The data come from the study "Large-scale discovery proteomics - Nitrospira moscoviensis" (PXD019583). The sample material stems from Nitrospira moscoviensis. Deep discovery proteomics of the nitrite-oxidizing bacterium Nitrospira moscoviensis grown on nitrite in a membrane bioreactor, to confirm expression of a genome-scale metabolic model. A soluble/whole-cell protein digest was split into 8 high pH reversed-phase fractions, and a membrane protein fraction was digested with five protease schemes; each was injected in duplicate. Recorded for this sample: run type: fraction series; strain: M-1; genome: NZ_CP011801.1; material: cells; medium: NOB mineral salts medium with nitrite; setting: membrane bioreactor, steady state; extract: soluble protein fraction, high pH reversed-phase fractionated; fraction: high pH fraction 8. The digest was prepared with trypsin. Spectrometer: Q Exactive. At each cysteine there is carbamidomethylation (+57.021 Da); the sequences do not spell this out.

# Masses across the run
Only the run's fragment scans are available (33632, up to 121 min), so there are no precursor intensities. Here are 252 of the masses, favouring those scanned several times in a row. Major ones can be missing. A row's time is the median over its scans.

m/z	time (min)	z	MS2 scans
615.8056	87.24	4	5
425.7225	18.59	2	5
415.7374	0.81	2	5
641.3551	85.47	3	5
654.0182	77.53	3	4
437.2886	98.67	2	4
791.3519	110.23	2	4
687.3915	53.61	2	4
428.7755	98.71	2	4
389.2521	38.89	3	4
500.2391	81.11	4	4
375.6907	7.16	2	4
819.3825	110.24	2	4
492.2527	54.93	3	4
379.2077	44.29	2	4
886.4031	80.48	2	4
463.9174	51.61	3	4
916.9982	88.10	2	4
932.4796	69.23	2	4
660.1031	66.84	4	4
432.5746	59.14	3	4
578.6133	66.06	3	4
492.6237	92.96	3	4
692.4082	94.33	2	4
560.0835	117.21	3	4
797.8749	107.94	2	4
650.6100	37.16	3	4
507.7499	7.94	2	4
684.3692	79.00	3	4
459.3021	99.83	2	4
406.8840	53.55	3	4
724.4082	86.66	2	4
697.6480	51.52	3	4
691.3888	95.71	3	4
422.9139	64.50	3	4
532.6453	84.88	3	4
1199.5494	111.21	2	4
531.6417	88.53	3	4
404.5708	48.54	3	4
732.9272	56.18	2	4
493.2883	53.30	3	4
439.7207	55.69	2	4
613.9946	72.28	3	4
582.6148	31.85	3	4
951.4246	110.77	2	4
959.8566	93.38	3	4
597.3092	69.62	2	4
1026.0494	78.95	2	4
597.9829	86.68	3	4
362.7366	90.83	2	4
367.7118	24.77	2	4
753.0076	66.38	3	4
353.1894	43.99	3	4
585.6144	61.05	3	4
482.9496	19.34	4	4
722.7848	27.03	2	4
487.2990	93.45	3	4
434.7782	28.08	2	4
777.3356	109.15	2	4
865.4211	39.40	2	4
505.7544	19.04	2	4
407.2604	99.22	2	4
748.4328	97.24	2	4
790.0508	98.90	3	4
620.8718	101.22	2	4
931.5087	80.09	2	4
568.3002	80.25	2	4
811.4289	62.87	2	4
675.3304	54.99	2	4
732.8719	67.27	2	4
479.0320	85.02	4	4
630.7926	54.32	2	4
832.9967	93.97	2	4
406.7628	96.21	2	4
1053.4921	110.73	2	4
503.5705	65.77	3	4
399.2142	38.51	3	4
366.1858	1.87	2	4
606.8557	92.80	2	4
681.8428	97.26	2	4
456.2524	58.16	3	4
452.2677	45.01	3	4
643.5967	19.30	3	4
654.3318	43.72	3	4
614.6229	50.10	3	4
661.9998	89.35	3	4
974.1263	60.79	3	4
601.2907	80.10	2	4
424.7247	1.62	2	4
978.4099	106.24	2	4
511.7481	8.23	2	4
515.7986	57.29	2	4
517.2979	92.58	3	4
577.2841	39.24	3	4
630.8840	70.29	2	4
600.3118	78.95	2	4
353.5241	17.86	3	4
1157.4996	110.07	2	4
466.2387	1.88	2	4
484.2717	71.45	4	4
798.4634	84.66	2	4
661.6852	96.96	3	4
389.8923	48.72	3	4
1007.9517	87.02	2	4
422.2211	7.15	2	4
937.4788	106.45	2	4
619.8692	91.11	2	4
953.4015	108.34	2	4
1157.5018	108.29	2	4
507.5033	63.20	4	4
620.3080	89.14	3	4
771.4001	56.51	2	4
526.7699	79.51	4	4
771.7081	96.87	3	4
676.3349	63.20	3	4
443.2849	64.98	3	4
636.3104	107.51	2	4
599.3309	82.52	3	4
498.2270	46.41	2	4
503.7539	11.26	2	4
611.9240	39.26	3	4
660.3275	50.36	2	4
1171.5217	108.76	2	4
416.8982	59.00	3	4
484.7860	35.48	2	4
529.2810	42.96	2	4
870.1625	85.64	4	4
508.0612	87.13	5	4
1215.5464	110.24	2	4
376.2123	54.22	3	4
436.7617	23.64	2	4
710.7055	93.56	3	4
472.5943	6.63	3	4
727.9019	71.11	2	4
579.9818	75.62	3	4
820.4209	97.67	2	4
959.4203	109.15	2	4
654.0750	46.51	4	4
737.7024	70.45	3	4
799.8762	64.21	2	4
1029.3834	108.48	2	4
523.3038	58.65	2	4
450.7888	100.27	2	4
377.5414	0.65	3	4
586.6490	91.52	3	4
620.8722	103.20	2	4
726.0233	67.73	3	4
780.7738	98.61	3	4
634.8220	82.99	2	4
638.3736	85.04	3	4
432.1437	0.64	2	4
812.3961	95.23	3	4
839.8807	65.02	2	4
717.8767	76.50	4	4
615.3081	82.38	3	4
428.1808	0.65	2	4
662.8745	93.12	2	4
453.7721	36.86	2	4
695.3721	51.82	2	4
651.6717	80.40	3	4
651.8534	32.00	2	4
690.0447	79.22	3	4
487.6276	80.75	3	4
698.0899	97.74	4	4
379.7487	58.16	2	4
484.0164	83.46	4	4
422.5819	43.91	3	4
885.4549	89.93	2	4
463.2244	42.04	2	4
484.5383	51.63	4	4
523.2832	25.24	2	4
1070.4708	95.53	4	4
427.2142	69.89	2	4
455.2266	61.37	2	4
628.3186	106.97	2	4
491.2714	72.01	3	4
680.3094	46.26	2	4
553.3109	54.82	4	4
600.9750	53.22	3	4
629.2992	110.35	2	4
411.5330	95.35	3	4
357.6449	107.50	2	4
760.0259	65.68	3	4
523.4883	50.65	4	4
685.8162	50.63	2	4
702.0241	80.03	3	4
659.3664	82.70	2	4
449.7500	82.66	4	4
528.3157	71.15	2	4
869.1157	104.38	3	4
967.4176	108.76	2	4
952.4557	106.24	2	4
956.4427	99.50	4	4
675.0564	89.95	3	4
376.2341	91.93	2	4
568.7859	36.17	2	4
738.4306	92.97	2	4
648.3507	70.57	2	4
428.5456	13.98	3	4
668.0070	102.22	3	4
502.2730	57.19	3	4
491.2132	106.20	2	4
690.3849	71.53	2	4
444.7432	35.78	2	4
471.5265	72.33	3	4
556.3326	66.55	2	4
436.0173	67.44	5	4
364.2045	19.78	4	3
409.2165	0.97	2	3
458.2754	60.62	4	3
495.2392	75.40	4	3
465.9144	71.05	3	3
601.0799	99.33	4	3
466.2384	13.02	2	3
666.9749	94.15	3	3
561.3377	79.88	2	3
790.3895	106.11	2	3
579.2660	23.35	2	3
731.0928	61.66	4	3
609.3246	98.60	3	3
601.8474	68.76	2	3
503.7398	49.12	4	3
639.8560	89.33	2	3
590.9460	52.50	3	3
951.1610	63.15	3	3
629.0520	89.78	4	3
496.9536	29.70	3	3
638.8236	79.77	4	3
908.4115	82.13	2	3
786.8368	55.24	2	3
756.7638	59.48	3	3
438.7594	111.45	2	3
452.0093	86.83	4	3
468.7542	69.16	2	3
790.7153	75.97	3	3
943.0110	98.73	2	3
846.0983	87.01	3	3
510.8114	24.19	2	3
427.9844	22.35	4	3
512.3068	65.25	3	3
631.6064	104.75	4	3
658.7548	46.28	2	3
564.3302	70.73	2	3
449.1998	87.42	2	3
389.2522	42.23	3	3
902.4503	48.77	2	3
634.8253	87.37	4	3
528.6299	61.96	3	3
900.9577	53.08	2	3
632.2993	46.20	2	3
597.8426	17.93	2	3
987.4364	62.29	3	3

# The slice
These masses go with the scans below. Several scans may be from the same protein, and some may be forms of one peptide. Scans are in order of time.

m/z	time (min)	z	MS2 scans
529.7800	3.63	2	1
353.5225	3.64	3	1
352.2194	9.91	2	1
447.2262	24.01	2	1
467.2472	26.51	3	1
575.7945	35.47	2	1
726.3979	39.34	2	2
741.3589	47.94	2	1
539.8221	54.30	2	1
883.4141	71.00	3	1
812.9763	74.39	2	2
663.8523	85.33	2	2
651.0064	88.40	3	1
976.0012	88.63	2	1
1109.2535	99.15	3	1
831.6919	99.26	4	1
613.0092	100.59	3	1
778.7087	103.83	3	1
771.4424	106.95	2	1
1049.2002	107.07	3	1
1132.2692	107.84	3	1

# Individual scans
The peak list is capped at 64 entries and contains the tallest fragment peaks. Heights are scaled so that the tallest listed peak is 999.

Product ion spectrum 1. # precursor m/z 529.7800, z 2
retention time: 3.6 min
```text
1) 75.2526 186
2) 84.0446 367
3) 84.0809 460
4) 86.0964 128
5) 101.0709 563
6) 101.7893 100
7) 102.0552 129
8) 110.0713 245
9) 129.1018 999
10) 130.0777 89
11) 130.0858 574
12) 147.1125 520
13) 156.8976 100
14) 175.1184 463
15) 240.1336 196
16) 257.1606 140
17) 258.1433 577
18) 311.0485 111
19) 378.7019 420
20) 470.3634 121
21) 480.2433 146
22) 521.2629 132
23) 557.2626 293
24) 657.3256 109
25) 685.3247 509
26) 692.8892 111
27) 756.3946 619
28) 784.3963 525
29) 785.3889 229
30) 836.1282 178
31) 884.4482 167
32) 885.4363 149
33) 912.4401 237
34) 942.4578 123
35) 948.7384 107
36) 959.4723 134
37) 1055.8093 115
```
Labelled peaks: 147.1125 y1 | 959.4723 y8 | 480.2433 y8++ | 557.2626 b5 | 685.3247 b6 | 784.3963 b7 | 912.4401 b8 | 130.0858 y1-NH3 | 257.1606 y2-H2O | 756.3946 y6-NH3 | 378.7019 y6-NH3++ | 884.4482 y7-H2O | 885.4363 y7-NH3 | 942.4578 y8-NH3 | 129.1018 a2 | 258.1433 a3 | 657.3256 a6 | 521.2629 precursor-NH3++ | 84.0446 imm. E-H2O | 84.0809 imm. K-NH3 | 101.0709 imm. Q | 102.0552 imm. E
Top hit: VGERDQVQK [0.99]
Protein: GMP synthase [glutamine-hydrolyzing] (guaA, A0A0K2GB03)

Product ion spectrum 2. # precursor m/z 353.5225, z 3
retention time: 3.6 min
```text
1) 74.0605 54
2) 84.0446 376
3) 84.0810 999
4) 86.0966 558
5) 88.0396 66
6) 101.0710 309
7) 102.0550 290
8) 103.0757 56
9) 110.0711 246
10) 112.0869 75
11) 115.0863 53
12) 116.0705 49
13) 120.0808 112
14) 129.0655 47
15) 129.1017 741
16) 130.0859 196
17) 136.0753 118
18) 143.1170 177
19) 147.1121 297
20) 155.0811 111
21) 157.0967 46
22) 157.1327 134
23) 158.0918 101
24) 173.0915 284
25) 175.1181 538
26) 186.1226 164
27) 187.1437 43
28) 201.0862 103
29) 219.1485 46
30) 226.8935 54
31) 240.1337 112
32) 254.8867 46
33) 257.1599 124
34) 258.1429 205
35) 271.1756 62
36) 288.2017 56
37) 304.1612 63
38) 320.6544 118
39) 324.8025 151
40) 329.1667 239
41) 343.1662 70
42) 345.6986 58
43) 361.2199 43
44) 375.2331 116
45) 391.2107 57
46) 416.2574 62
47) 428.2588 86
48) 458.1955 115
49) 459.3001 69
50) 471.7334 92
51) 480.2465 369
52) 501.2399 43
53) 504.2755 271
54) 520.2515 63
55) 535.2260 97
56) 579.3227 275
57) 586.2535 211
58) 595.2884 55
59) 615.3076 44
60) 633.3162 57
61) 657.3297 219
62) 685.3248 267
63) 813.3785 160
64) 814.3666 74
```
The same neutral mass as scan 1, at another charge and at about the same time. Recurring here: that scan's b6, y1 and y8++.
Labelled peaks: 147.1121 y1 | 74.0605 y1++ | 480.2465 y8++ | 157.0967 b2 | 685.3248 b6 | 343.1662 b6++ | 130.0859 y1-NH3 | 257.1599 y2-H2O | 471.7334 y8-NH3++ | 129.1017 a2 | 258.1429 a3 | 657.3297 a6 | 458.1955 int(GERD) | 84.0446 imm. E-H2O | 84.0810 imm. K-NH3 | 88.0396 imm. D | 101.0710 imm. Q | 102.0550 imm. E | 112.0869 imm. R-NH3
Top hit: VGERDQVQK [0.98]
Protein: GMP synthase [glutamine-hydrolyzing] (guaA, A0A0K2GB03)

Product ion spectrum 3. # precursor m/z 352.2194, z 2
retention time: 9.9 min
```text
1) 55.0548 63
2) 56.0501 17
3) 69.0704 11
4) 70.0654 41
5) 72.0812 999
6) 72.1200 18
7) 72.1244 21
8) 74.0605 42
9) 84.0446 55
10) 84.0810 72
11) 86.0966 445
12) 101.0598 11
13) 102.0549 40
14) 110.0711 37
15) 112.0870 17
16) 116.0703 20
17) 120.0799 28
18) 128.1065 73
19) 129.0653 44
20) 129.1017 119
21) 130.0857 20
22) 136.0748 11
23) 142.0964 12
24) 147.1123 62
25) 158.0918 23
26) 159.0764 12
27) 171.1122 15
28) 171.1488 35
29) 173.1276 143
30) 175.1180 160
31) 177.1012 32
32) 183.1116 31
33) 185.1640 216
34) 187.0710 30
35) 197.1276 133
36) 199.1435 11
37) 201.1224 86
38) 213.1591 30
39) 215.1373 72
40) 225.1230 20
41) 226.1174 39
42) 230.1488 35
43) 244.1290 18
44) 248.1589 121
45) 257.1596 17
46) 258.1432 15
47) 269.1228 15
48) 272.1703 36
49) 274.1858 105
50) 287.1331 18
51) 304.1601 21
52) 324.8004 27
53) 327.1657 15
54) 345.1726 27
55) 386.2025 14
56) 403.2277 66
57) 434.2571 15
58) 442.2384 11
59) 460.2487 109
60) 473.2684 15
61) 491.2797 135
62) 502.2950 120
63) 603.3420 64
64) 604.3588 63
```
Labelled peaks: 147.1123 y1 | 248.1589 y2 | 434.2571 y4 | 491.2797 y5 | 604.3588 y6 | 213.1591 b2 | 129.1017 y1-H2O | 130.0857 y1-NH3 | 230.1488 y2-H2O | 473.2684 y5-H2O | 185.1640 a2 | 171.1122 int(LG) | 173.1276 int(VT-CO) | 183.1116 int(VT-H2O) | 201.1224 int(VT) | 226.1174 int(GSV-H2O) | 244.1290 int(GSV) | 258.1432 int(LGS) | 345.1726 int(GSVT) | 72.0812 imm. V | 74.0605 imm. T | 84.0810 imm. K-NH3 | 86.0966 imm. L/I
Top hit: VLGSVTK [0.99]
Protein: GMP synthase [glutamine-hydrolyzing] (guaA, A0A0K2GB03)

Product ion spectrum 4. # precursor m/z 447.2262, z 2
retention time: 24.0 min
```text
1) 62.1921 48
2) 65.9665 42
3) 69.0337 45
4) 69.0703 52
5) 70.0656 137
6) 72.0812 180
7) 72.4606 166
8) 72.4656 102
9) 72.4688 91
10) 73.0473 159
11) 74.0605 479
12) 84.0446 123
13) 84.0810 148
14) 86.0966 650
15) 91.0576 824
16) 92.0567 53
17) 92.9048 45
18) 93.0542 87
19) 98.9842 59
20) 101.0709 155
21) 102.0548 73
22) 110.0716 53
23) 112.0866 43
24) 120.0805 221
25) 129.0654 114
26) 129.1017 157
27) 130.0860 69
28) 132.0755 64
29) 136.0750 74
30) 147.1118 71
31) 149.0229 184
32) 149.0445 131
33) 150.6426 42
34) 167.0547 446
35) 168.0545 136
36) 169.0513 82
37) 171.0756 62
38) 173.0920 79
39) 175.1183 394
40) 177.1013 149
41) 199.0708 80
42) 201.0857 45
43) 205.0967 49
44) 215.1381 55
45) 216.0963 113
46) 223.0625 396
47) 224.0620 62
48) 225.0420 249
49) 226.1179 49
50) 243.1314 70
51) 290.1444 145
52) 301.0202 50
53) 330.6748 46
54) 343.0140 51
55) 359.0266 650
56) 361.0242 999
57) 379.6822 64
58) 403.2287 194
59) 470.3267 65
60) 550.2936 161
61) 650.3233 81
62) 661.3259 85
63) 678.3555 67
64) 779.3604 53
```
Labelled peaks: 175.1183 y1 | 290.1444 y2 | 403.2287 y3 | 550.2936 y4 | 678.3555 y5 | 216.0963 b2 | 661.3259 y5-NH3 | 330.6748 y5-H2O++ | 199.0708 b2-NH3 | 74.0605 a1 | 84.0446 imm. Q-NH3 | 86.0966 imm. L/I | 101.0709 imm. Q | 112.0866 imm. R-NH3 | 120.0805 imm. F
Top hit: TNQFLDR [0.99]
Protein: GMP synthase [glutamine-hydrolyzing] (guaA, A0A0K2GB03)

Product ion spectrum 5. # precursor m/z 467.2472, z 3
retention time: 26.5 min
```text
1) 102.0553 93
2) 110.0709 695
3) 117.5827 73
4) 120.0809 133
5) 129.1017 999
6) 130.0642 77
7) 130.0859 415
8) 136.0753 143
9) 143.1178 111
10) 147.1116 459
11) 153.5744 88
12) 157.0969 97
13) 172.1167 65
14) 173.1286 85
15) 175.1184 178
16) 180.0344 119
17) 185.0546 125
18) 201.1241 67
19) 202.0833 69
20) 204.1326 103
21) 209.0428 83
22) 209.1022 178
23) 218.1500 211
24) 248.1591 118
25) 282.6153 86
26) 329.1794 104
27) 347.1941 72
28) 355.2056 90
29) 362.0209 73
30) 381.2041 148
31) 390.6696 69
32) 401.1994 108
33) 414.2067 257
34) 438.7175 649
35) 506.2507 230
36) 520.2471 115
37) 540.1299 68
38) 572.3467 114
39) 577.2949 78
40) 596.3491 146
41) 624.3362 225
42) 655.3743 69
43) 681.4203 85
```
Labelled peaks: 147.1116 y1 | 248.1591 y2 | 414.2067 b3 | 624.3362 b5 | 381.2041 b6++ | 438.7175 b7++ | 520.2471 b8++ | 129.1017 y1-H2O | 130.0859 y1-NH3 | 172.1167 y3-H2O++ | 596.3491 a5 | 102.0553 imm. E | 110.0709 imm. H | 136.0753 imm. Y
Top hit: RQEPIHDYLTK [0.99]
Protein: Carbamoyl phosphate synthase small chain (carA, A0A0K2GGG2)

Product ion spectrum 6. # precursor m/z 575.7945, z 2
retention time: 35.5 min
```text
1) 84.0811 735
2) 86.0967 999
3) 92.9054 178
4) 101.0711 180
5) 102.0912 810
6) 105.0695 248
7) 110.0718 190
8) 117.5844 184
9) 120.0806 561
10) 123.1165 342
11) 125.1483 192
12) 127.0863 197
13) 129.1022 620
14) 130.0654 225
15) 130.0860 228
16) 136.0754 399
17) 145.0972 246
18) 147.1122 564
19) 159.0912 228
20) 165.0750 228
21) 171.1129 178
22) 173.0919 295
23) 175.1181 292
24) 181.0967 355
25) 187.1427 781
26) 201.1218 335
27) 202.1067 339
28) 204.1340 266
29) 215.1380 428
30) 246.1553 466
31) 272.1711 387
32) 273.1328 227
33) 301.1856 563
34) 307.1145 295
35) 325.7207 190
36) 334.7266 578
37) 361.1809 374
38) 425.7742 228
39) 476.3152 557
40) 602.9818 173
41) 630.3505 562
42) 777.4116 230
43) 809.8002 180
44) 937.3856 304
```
Labelled peaks: 175.1181 y1 | 272.1711 y2 | 630.3505 y6 | 777.4116 y7 | 173.0919 b2 | 145.0972 a2 | 86.0967 imm. L/I | 120.0806 imm. F
Top hit: ATSNFGTSIPR [0.99]
Protein: Potassium channel domain-containing protein (NITMOv2_1356, A0A0K2GA84)

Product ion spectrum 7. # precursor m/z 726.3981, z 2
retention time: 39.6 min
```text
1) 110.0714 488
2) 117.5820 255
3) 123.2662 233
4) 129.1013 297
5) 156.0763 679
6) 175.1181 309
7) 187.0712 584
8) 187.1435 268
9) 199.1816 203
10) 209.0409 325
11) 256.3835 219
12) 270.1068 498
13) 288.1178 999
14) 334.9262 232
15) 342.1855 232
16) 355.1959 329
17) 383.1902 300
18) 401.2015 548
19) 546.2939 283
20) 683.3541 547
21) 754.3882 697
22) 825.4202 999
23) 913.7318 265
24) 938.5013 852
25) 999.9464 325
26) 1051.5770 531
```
Labelled peaks: 175.1181 y1 | 546.2939 y5 | 683.3541 y6 | 754.3882 y7 | 825.4202 y8 | 938.5013 y9 | 1051.5770 y10 | 187.0712 b2 | 288.1178 b3 | 401.2015 b4 | 270.1068 b3-H2O | 383.1902 b4-H2O | 110.0714 imm. H
Top hit: GETILIAAHGNSLR [0.99]
Protein: 2,3-bisphosphoglycerate-dependent phosphoglycerate mutase (gpmA, A0A0K2G771)

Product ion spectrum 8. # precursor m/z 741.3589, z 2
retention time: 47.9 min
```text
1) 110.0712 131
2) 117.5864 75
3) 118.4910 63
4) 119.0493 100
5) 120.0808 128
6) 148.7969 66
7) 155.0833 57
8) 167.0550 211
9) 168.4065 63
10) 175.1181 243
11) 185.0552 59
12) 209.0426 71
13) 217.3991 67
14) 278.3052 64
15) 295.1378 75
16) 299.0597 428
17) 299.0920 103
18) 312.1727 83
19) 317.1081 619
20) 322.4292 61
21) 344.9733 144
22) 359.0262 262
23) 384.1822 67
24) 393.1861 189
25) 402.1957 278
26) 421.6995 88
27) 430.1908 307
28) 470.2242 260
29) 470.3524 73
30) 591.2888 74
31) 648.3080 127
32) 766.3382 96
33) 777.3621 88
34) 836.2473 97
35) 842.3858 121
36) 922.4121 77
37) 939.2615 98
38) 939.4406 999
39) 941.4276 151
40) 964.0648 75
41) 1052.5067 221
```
Labelled peaks: 175.1181 y1 | 591.2888 y5 | 648.3080 y6 | 393.1861 y7++ | 842.3858 y8 | 421.6995 y8++ | 939.4406 y9 | 470.2242 y9++ | 317.1081 b4 | 430.1908 b5 | 384.1822 y7-H2O++ | 922.4121 y9-NH3 | 185.0552 b2-H2O | 402.1957 a5 | 110.0712 imm. H
Top hit: DSGGILPGHGGMLDR [0.99]
Protein: Phosphatidate cytidylyltransferase (cdsA, A0A0K2GB72)

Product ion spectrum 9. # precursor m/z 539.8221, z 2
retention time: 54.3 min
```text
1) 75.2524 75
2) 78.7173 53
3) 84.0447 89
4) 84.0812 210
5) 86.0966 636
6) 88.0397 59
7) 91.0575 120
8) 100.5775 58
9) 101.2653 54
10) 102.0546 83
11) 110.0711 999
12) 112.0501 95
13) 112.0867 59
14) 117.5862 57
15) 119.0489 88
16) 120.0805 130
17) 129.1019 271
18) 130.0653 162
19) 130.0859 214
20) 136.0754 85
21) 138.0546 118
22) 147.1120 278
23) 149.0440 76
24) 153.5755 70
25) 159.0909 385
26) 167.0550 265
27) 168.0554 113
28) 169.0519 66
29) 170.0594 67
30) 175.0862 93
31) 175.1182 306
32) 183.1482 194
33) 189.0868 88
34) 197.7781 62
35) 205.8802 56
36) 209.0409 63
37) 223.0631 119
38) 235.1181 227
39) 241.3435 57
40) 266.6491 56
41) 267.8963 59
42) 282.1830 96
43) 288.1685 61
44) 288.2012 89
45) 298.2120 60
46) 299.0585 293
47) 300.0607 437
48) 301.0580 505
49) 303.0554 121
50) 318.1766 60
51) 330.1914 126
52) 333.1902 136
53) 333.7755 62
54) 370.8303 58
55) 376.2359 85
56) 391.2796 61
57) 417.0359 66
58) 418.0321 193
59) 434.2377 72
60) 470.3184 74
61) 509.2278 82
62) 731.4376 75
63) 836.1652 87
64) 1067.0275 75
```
Labelled peaks: 147.1120 y1 | 333.1902 y2 | 434.2377 y3 | 731.4376 y6 | 235.1181 b2 | 129.1019 y1-H2O | 130.0859 y1-NH3 | 330.1914 b3-H2O | 298.2120 int(LAL) | 84.0812 imm. K-NH3 | 86.0966 imm. L/I | 110.0711 imm. H | 159.0909 imm. W
Top hit: HPLALLTWK [0.99]
Protein: Potassium channel domain-containing protein (NITMOv2_1356, A0A0K2GA84)

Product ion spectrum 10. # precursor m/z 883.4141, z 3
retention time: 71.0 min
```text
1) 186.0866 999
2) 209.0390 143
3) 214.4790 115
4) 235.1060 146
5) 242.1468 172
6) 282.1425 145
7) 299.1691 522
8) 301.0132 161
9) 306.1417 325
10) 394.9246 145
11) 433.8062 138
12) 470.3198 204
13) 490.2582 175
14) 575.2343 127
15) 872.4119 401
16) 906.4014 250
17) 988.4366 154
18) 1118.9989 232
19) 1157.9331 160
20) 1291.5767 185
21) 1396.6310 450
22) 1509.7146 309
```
Labelled peaks: 490.2582 y4 | 906.4014 y8 | 1396.6310 y13 | 1509.7146 y14 | 872.4119 y16++ | 1118.9989 y20++ | 186.0866 b2 | 299.1691 b3 | 988.4366 y9-NH3 | 282.1425 b3-NH3 | 242.1468 int(QI)
Top hit: GQIITMTCPHIGNYGVTAEDVESR [0.90]
Protein: Carbamoyl phosphate synthase small chain (carA, A0A0K2GGG2)

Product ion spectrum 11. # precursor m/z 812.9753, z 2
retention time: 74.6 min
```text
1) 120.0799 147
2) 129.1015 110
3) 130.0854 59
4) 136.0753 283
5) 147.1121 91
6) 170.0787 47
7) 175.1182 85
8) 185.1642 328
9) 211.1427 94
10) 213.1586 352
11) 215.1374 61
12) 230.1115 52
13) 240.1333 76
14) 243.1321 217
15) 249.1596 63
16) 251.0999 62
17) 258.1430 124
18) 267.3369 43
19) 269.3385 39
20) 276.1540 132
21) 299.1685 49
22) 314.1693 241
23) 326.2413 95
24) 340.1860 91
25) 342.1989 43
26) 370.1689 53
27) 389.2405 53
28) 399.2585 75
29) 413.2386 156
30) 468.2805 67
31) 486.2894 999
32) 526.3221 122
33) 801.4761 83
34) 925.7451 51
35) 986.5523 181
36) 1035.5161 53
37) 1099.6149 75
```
Labelled peaks: 147.1121 y1 | 276.1540 y2 | 389.2405 y3 | 486.2894 y4 | 801.4761 y7 | 986.5523 y9 | 1099.6149 y10 | 213.1586 b2 | 326.2413 b3 | 526.3221 b5 | 129.1015 y1-H2O | 130.0854 y1-NH3 | 258.1430 y2-H2O | 468.2805 y4-H2O | 185.1642 a2 | 211.1427 int(IP) | 215.1374 int(TI) | 230.1115 int(QT) | 243.1321 int(LE) | 299.1685 int(IGQ) | 314.1693 int(LEA) | 340.1860 int(PIE) | 342.1989 int(VLE) | 413.2386 int(VLEA)
Top hit: IVLEAIGQTTIPIEK [0.99]
Protein: 2,3-bisphosphoglycerate-dependent phosphoglycerate mutase (gpmA, A0A0K2G771)

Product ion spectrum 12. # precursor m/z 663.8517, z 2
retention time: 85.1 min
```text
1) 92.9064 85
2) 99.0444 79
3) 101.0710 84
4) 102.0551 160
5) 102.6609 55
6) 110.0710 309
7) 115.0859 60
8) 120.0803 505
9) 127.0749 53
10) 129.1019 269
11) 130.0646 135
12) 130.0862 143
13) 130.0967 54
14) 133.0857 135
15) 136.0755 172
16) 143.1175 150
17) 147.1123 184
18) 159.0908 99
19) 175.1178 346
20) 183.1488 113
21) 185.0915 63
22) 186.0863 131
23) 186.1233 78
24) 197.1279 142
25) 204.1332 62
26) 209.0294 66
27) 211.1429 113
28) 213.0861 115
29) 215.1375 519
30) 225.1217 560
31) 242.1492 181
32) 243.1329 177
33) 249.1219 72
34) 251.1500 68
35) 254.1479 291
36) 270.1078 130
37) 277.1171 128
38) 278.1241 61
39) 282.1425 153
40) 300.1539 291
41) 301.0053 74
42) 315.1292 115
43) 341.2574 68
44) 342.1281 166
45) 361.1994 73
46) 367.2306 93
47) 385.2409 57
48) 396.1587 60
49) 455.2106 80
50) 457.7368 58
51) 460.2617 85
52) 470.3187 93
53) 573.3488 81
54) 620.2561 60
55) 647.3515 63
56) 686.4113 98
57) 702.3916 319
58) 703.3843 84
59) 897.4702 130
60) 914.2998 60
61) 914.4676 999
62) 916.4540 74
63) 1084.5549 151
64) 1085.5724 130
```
Labelled peaks: 175.1178 y1 | 361.1994 y2 | 460.2617 y3 | 573.3488 y4 | 702.3916 y5 | 914.4676 y7 | 457.7368 y7++ | 243.1329 b2 | 300.1539 b3 | 225.1217 b2-H2O | 282.1425 b3-H2O | 102.0551 a1 | 215.1375 a2 | 342.1281 int(PDE) | 455.2106 int(LPDE) | 159.0908 imm. W
Top hit: ELGLPDEIVWR [0.99]
Protein: GMP synthase [glutamine-hydrolyzing] (guaA, A0A0K2GB03)

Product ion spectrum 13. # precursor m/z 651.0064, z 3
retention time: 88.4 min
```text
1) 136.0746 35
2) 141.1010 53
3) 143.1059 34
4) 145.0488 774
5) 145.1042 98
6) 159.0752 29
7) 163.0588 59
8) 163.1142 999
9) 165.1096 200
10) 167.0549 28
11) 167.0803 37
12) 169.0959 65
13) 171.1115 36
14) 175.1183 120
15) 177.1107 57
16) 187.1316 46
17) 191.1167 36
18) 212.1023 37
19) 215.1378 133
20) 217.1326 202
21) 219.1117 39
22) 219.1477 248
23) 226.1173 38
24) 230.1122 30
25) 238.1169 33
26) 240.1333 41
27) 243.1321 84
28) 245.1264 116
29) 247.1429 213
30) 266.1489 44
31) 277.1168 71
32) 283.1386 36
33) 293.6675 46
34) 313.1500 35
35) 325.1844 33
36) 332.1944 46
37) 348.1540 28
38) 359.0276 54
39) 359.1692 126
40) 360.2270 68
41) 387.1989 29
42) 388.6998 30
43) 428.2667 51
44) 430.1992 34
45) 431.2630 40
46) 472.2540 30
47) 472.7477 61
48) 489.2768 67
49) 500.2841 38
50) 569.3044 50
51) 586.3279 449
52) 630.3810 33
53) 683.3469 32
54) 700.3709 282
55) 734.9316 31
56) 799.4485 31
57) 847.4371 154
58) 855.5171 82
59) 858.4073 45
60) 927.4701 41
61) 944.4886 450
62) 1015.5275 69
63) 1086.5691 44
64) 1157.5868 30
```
Labelled peaks: 175.1183 y1 | 489.2768 y4 | 586.3279 y5 | 293.6675 y5++ | 700.3709 y6 | 847.4371 y7 | 944.4886 y8 | 472.7477 y8++ | 1015.5275 y9 | 1086.5691 y10 | 247.1429 b2 | 360.2270 b3 | 431.2630 b4 | 472.2540 y4-NH3 | 569.3044 y5-NH3 | 683.3469 y6-NH3 | 927.4701 y8-NH3 | 219.1477 a2 | 212.1023 int(SAA-H2O) | 230.1122 int(SAA) | 240.1333 int(AAP) | 313.1500 int(PSQ) | 332.1944 int(FLA) | 348.1540 int(AFE) | 359.1692 int(PFN) | 387.1989 int(AAPF)
Top hit: VFLAFESAAAPFNPSQVR [0.99]
Protein: UDP-N-acetylglucosamine--N-acetylmuramyl-(pentapeptide) pyrophosphoryl-undecaprenol N-acetylglucosamine transferase (murG, A0A0K2G7X5)

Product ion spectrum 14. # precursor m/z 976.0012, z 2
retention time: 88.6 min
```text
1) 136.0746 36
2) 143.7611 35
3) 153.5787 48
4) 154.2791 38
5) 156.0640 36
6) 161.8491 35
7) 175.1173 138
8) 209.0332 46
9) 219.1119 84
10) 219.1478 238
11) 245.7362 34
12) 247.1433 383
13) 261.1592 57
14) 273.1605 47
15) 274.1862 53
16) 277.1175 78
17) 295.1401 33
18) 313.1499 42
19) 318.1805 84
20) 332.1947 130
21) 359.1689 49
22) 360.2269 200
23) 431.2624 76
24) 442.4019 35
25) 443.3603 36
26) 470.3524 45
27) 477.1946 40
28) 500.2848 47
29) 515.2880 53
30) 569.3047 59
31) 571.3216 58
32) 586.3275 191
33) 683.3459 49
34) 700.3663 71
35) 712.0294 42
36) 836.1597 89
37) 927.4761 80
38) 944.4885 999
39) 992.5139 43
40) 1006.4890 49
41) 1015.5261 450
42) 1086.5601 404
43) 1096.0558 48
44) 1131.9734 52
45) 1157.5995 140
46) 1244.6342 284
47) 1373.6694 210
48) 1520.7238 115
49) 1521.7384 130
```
Same neutral mass as scan 13, in a different charge state and at about the same time. Shared peaks include that scan's b3, b4, y1, y5, y6, y8, y9 and y10.
Labelled peaks: 175.1173 y1 | 274.1862 y2 | 586.3275 y5 | 700.3663 y6 | 944.4885 y8 | 1015.5261 y9 | 1086.5601 y10 | 1157.5995 y11 | 1244.6342 y12 | 1373.6694 y13 | 1520.7238 y14 | 247.1433 b2 | 360.2269 b3 | 431.2624 b4 | 569.3047 y5-NH3 | 683.3459 y6-NH3 | 219.1478 a2 | 219.1119 int(AF) | 261.1592 int(FL) | 277.1175 int(FE) | 295.1401 int(PSQ-H2O) | 313.1499 int(PSQ) | 332.1947 int(FLA) | 359.1689 int(PFN) | 1521.7384 y14 isotope
Top hit: VFLAFESAAAPFNPSQVR [0.99]
Protein: UDP-N-acetylglucosamine--N-acetylmuramyl-(pentapeptide) pyrophosphoryl-undecaprenol N-acetylglucosamine transferase (murG, A0A0K2G7X5)

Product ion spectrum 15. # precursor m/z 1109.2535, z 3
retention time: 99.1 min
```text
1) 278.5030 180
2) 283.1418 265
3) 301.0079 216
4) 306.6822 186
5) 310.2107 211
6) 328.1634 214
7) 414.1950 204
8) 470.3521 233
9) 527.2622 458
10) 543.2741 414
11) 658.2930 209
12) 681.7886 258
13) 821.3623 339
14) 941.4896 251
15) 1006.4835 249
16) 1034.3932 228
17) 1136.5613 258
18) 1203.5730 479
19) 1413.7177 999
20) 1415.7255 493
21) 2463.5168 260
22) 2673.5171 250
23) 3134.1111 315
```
Labelled peaks: 543.2741 y4 | 658.2930 y5 | 821.3623 y6 | 1203.5730 y10 | 1413.7177 y12 | 527.2622 b6-H2O | 941.4896 b10-H2O | 310.2107 int(PVI)
Top hit: AGAMTIAELTACGKPVILIPLPTAIYDHQMK at M+2 [0.60]
Protein: UDP-N-acetylglucosamine--N-acetylmuramyl-(pentapeptide) pyrophosphoryl-undecaprenol N-acetylglucosamine transferase (murG, A0A0K2G7X5), if the peptide is right

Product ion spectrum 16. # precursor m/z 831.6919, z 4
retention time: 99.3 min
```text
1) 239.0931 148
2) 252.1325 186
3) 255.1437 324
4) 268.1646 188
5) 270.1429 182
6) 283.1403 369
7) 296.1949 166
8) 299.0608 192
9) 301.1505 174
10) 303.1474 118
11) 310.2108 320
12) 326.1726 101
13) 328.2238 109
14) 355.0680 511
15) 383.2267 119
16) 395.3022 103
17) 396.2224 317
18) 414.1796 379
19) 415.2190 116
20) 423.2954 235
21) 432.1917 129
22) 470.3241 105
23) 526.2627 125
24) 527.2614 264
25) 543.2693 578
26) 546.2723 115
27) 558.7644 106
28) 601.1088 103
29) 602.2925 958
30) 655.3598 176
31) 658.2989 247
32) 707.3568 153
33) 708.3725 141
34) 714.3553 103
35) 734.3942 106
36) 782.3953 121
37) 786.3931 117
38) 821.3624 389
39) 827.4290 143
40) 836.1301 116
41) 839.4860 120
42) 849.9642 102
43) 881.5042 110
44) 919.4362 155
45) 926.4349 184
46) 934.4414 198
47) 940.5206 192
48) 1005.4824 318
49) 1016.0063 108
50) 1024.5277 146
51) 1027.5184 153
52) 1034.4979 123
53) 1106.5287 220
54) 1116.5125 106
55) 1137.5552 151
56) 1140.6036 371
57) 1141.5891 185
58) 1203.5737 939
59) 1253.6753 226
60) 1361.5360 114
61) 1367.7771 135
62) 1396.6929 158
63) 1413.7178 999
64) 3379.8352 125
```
Labelled peaks: 543.2693 y4 | 658.2989 y5 | 821.3624 y6 | 934.4414 y7 | 1005.4824 y8 | 1106.5287 y9 | 1203.5737 y10 | 602.2925 y10++ | 1413.7178 y12 | 707.3568 y12++ | 432.1917 b5 | 786.3931 b16++ | 1396.6929 y12-NH3 | 414.1796 b5-H2O | 527.2614 b6-H2O | 827.4290 precursor-NH3++++ | 252.1325 int(PTA-H2O) | 270.1429 int(PTA) | 310.2108 int(PVI) | 383.2267 int(LPTA) | 415.2190 int(TIAE) | 423.2954 int(PVIL)
Top hit: AGAMTIAELTACGKPVILIPLPTAIYDHQMK [0.85]
Protein: UDP-N-acetylglucosamine--N-acetylmuramyl-(pentapeptide) pyrophosphoryl-undecaprenol N-acetylglucosamine transferase (murG, A0A0K2G7X5)

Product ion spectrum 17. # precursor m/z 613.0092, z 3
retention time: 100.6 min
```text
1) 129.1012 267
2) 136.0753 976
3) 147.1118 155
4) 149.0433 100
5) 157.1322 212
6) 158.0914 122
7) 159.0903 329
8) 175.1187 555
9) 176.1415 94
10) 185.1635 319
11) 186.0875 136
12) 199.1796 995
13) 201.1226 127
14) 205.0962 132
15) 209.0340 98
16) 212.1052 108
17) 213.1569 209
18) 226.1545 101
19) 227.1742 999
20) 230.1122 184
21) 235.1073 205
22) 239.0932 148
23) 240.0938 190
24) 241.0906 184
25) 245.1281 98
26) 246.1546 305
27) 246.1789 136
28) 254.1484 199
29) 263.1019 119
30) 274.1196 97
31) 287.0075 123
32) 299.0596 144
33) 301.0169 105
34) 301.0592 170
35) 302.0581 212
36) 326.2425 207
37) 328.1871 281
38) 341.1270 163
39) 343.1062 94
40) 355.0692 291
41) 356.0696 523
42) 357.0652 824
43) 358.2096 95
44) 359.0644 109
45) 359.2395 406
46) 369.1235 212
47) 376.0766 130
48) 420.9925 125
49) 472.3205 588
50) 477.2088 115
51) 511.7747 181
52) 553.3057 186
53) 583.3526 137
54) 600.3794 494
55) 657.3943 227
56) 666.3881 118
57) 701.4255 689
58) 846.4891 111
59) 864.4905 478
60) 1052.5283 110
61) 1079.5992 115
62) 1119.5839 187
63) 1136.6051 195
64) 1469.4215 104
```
Labelled peaks: 175.1187 y1 | 246.1546 y2 | 359.2395 y3 | 472.3205 y4 | 600.3794 y5 | 864.4905 y7 | 227.1742 b2 | 326.2425 b3 | 701.4255 b6 | 1136.6051 b10 | 158.0914 y1-NH3 | 583.3526 y5-NH3 | 846.4891 y7-H2O | 1119.5839 b10-NH3 | 199.1796 a2 | 185.1635 int(LV-CO) | 205.0962 int(FG) | 213.1569 int(LV) | 230.1122 int(TQ) | 235.1073 int(DF-CO) | 263.1019 int(DF) | 328.1871 int(VLD) | 136.0753 imm. Y
Top hit: ILVLDFGSQYTQLIAR [0.99]
Protein: GMP synthase [glutamine-hydrolyzing] (guaA, A0A0K2GB03)

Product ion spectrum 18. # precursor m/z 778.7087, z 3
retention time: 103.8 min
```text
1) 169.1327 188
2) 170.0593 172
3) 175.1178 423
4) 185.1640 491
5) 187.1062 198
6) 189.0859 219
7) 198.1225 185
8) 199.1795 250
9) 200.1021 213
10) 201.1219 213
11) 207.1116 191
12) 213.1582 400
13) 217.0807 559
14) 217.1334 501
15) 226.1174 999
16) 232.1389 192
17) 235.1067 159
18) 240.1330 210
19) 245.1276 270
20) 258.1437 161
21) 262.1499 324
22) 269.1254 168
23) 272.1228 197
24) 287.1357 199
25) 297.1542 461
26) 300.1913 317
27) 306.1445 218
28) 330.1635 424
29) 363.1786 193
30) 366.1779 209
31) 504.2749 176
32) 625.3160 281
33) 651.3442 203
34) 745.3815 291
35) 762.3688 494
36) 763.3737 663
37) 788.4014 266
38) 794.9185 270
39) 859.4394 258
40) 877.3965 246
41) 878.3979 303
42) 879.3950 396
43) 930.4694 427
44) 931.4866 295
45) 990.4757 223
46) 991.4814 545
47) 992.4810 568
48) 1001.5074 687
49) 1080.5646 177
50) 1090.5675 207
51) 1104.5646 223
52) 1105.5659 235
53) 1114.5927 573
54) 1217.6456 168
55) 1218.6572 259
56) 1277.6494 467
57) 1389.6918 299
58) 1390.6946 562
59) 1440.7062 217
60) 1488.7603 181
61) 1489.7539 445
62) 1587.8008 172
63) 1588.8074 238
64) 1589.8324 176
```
Labelled peaks: 175.1178 y1 | 262.1499 y2 | 504.2749 y4 | 651.3442 y5 | 788.4014 y6 | 859.4394 y7 | 930.4694 y8 | 1001.5074 y9 | 1114.5927 y10 | 1277.6494 y11 | 1440.7062 y12 | 1587.8008 y13 | 217.0807 b2 | 330.1635 b3 | 245.1276 y2-NH3 | 189.0859 a2 | 269.1254 int(QSA-H2O) | 287.1357 int(QSA) | 306.1445 int(SAF) | 1588.8074 y13 isotope
Top hit: TDIMQSAFYYLAAAHFLESR [0.99]
Protein: Potassium channel domain-containing protein (NITMOv2_1356, A0A0K2GA84)

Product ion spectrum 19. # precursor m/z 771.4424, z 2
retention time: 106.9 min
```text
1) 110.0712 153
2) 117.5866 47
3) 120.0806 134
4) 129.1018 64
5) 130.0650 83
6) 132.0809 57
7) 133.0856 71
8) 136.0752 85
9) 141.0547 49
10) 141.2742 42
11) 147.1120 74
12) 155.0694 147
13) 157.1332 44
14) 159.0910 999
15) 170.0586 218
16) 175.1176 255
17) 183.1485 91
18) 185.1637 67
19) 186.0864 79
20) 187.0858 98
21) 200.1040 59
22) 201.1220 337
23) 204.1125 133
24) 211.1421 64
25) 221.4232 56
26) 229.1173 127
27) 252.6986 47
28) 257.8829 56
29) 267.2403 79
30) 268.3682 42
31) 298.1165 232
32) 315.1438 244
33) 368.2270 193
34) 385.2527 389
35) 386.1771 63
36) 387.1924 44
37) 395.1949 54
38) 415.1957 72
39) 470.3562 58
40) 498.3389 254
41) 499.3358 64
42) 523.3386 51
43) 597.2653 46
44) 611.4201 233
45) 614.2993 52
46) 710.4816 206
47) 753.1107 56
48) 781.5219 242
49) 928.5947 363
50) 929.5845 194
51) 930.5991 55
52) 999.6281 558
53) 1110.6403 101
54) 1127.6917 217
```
Labelled peaks: 175.1176 y1 | 385.2527 y3 | 498.3389 y4 | 611.4201 y5 | 710.4816 y6 | 781.5219 y7 | 928.5947 y8 | 999.6281 y9 | 1127.6917 y10 | 229.1173 b2 | 415.1957 b3 | 614.2993 b5 | 368.2270 y3-NH3 | 597.2653 b5-NH3 | 201.1220 a2 | 183.1485 int(LP-CO) | 200.1040 int(QA) | 211.1421 int(LP) | 315.1438 int(WQ) | 386.1771 int(WQA) | 120.0806 imm. F | 159.0910 imm. W
Top hit: DIWQAFAVLLPIR [0.99]
Protein: GMP synthase [glutamine-hydrolyzing] (guaA, A0A0K2GB03)

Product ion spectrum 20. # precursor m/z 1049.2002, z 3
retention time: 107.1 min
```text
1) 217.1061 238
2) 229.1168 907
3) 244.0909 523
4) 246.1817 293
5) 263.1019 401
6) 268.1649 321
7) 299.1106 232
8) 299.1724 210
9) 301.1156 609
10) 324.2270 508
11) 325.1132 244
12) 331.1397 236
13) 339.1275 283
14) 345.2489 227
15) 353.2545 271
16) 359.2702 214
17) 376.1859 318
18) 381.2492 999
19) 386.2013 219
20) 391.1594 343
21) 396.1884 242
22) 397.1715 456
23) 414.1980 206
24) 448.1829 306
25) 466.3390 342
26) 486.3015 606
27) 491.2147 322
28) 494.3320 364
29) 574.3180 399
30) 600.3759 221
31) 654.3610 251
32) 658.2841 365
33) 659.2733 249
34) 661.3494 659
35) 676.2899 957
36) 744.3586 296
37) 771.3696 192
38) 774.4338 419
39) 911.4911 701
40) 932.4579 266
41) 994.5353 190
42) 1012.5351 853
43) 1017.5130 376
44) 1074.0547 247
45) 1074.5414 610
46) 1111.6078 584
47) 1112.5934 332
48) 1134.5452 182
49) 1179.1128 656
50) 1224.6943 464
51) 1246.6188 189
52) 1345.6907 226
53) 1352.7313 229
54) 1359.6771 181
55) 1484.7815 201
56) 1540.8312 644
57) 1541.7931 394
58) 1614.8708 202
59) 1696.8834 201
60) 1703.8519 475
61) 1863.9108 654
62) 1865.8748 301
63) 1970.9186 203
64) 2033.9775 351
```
Labelled peaks: 246.1817 y2 | 345.2489 y3 | 574.3180 y6 | 661.3494 y7 | 774.4338 y8 | 911.4911 y9 | 1012.5351 y10 | 1111.6078 y11 | 1224.6943 y12 | 1352.7313 y13 | 1540.8312 y15 | 1703.8519 y16 | 1863.9108 y17 | 932.4579 y17++ | 2033.9775 y19 | 1017.5130 y19++ | 1074.0547 y20++ | 1179.1128 y22++ | 229.1168 b2 | 376.1859 b3 | 491.2147 b4 | 676.2899 b6 | 1112.5934 b10 | 994.5353 y10-H2O | 658.2841 b6-H2O | 659.2733 b6-NH3 | 771.3696 b7-H2O | 244.0909 int(DQ) | 263.1019 int(FD) | 268.1649 int(GIP) | 299.1724 int(QGI) | 301.1156 int(DQG) | 324.2270 int(IPI) | 331.1397 int(GIC) | 381.2492 int(GIPI) | 391.1594 int(FDQ) | 414.1980 int(DQGI) | 448.1829 int(FDQG) | 494.3320 int(PILGI) | 654.3610 int(PILGIC)
Top hit: DLFDQGIPILGICYGMQLVTHLSGGDVVK [0.99]
Protein: GMP synthase [glutamine-hydrolyzing] (guaA, A0A0K2GB03)

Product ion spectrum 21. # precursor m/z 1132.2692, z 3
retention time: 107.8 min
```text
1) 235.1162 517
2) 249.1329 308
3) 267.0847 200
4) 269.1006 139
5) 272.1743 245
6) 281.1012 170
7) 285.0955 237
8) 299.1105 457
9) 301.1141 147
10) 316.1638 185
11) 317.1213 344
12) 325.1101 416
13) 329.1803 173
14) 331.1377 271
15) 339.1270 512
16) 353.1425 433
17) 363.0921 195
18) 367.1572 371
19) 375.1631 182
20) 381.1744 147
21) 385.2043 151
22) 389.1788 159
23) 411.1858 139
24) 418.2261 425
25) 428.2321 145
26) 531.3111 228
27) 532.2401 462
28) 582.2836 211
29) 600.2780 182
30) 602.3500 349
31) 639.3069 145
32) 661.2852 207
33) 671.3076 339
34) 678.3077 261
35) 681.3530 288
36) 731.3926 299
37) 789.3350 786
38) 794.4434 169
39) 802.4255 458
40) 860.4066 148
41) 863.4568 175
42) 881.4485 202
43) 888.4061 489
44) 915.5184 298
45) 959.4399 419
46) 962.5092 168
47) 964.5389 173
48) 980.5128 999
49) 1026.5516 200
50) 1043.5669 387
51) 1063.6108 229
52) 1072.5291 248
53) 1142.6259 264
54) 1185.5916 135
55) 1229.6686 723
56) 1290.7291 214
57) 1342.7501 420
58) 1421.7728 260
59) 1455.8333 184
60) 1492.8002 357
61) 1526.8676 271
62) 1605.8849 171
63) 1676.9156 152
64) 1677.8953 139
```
Labelled peaks: 418.2261 y4 | 531.3111 y5 | 602.3500 y6 | 731.3926 y7 | 802.4255 y8 | 915.5184 y9 | 1043.5669 y10 | 1142.6259 y11 | 1229.6686 y12 | 1342.7501 y13 | 1455.8333 y14 | 1526.8676 y15 | 428.2321 b3 | 600.2780 b5 | 671.3076 b6 | 881.4485 b8 | 980.5128 b9 | 329.1803 y3-H2O | 1026.5516 y10-NH3 | 962.5092 b9-H2O | 272.1743 a2 | 301.1141 int(QGD) | 316.1638 int(PAF) | 385.2043 int(LAEA) | 532.2401 int(PAFTD)
Top hit: WIQGDAPLVPAFTDEQVALLSVQLAEALAEAK at M+1 [0.98]
Protein: Lipoprotein (NITMOv2_1474, A0A0K2GAC5)

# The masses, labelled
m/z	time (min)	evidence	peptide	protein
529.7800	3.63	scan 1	VGERDQVQK	guaA
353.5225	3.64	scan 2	VGERDQVQK	guaA
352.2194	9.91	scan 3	VLGSVTK	guaA
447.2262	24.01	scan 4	TNQFLDR	guaA
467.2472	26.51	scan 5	RQEPIHDYLTK	carA
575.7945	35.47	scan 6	ATSNFGTSIPR	Potassium channel domain-containing protein (A0A0K2GA84)
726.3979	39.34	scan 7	GETILIAAHGNSLR	gpmA
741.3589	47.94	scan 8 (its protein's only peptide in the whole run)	DSGGILPGHGGMLDR	cdsA (rests on one peptide)
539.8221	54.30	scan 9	HPLALLTWK	Potassium channel domain-containing protein (A0A0K2GA84)
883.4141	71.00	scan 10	GQIITMTCPHIGNYGVTAEDVESR	carA
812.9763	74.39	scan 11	IVLEAIGQTTIPIEK	gpmA
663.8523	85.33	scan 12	ELGLPDEIVWR	guaA
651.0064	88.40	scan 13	VFLAFESAAAPFNPSQVR	murG
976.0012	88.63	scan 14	VFLAFESAAAPFNPSQVR	murG
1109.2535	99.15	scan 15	AGAMTIAELTACGKPVILIPLPTAIYDHQMK at M+2 (uncertain)	murG, if the peptide is right
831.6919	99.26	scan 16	AGAMTIAELTACGKPVILIPLPTAIYDHQMK	murG
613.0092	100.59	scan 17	ILVLDFGSQYTQLIAR	guaA
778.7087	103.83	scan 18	TDIMQSAFYYLAAAHFLESR	Potassium channel domain-containing protein (A0A0K2GA84)
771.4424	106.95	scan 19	DIWQAFAVLLPIR	guaA
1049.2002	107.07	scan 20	DLFDQGIPILGICYGMQLVTHLSGGDVVK	guaA
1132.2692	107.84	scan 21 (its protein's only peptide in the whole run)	WIQGDAPLVPAFTDEQVALLSVQLAEALAEAK at M+1	Lipoprotein (A0A0K2GAC5) (rests on one peptide)

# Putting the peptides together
- Scans 1, 2, 3, 4, 12, 17, 19 and 20: 7 peptides of GMP synthase [glutamine-hydrolyzing] (guaA, A0A0K2GB03). These scans cover residues 8-23, 72-100, 261-269, 285-291, 383-393, 405-411 and 436-448 of its 518 residues.
- Scans 5 and 10: 2 peptides of Carbamoyl phosphate synthase small chain (carA, A0A0K2GGG2). These scans cover residues 49-72 and 93-103 of its 392 residues.
- Scans 6, 9 and 18: 3 peptides of Potassium channel domain-containing protein (NITMOv2_1356, A0A0K2GA84). These scans cover residues 45-64 and 161-180 of its 275 residues.
- Scans 7 and 11: 2 peptides of 2,3-bisphosphoglycerate-dependent phosphoglycerate mutase (gpmA, A0A0K2G771). These scans cover residues 65-79 and 147-160 of its 201 residues.
- Scans 13, 14 and 16: 2 peptides of UDP-N-acetylglucosamine--N-acetylmuramyl-(pentapeptide) pyrophosphoryl-undecaprenol N-acetylglucosamine transferase (murG, A0A0K2G7X5). These scans cover residues 141-158 and 265-295 of its 375 residues. Scan 15 may belong here too.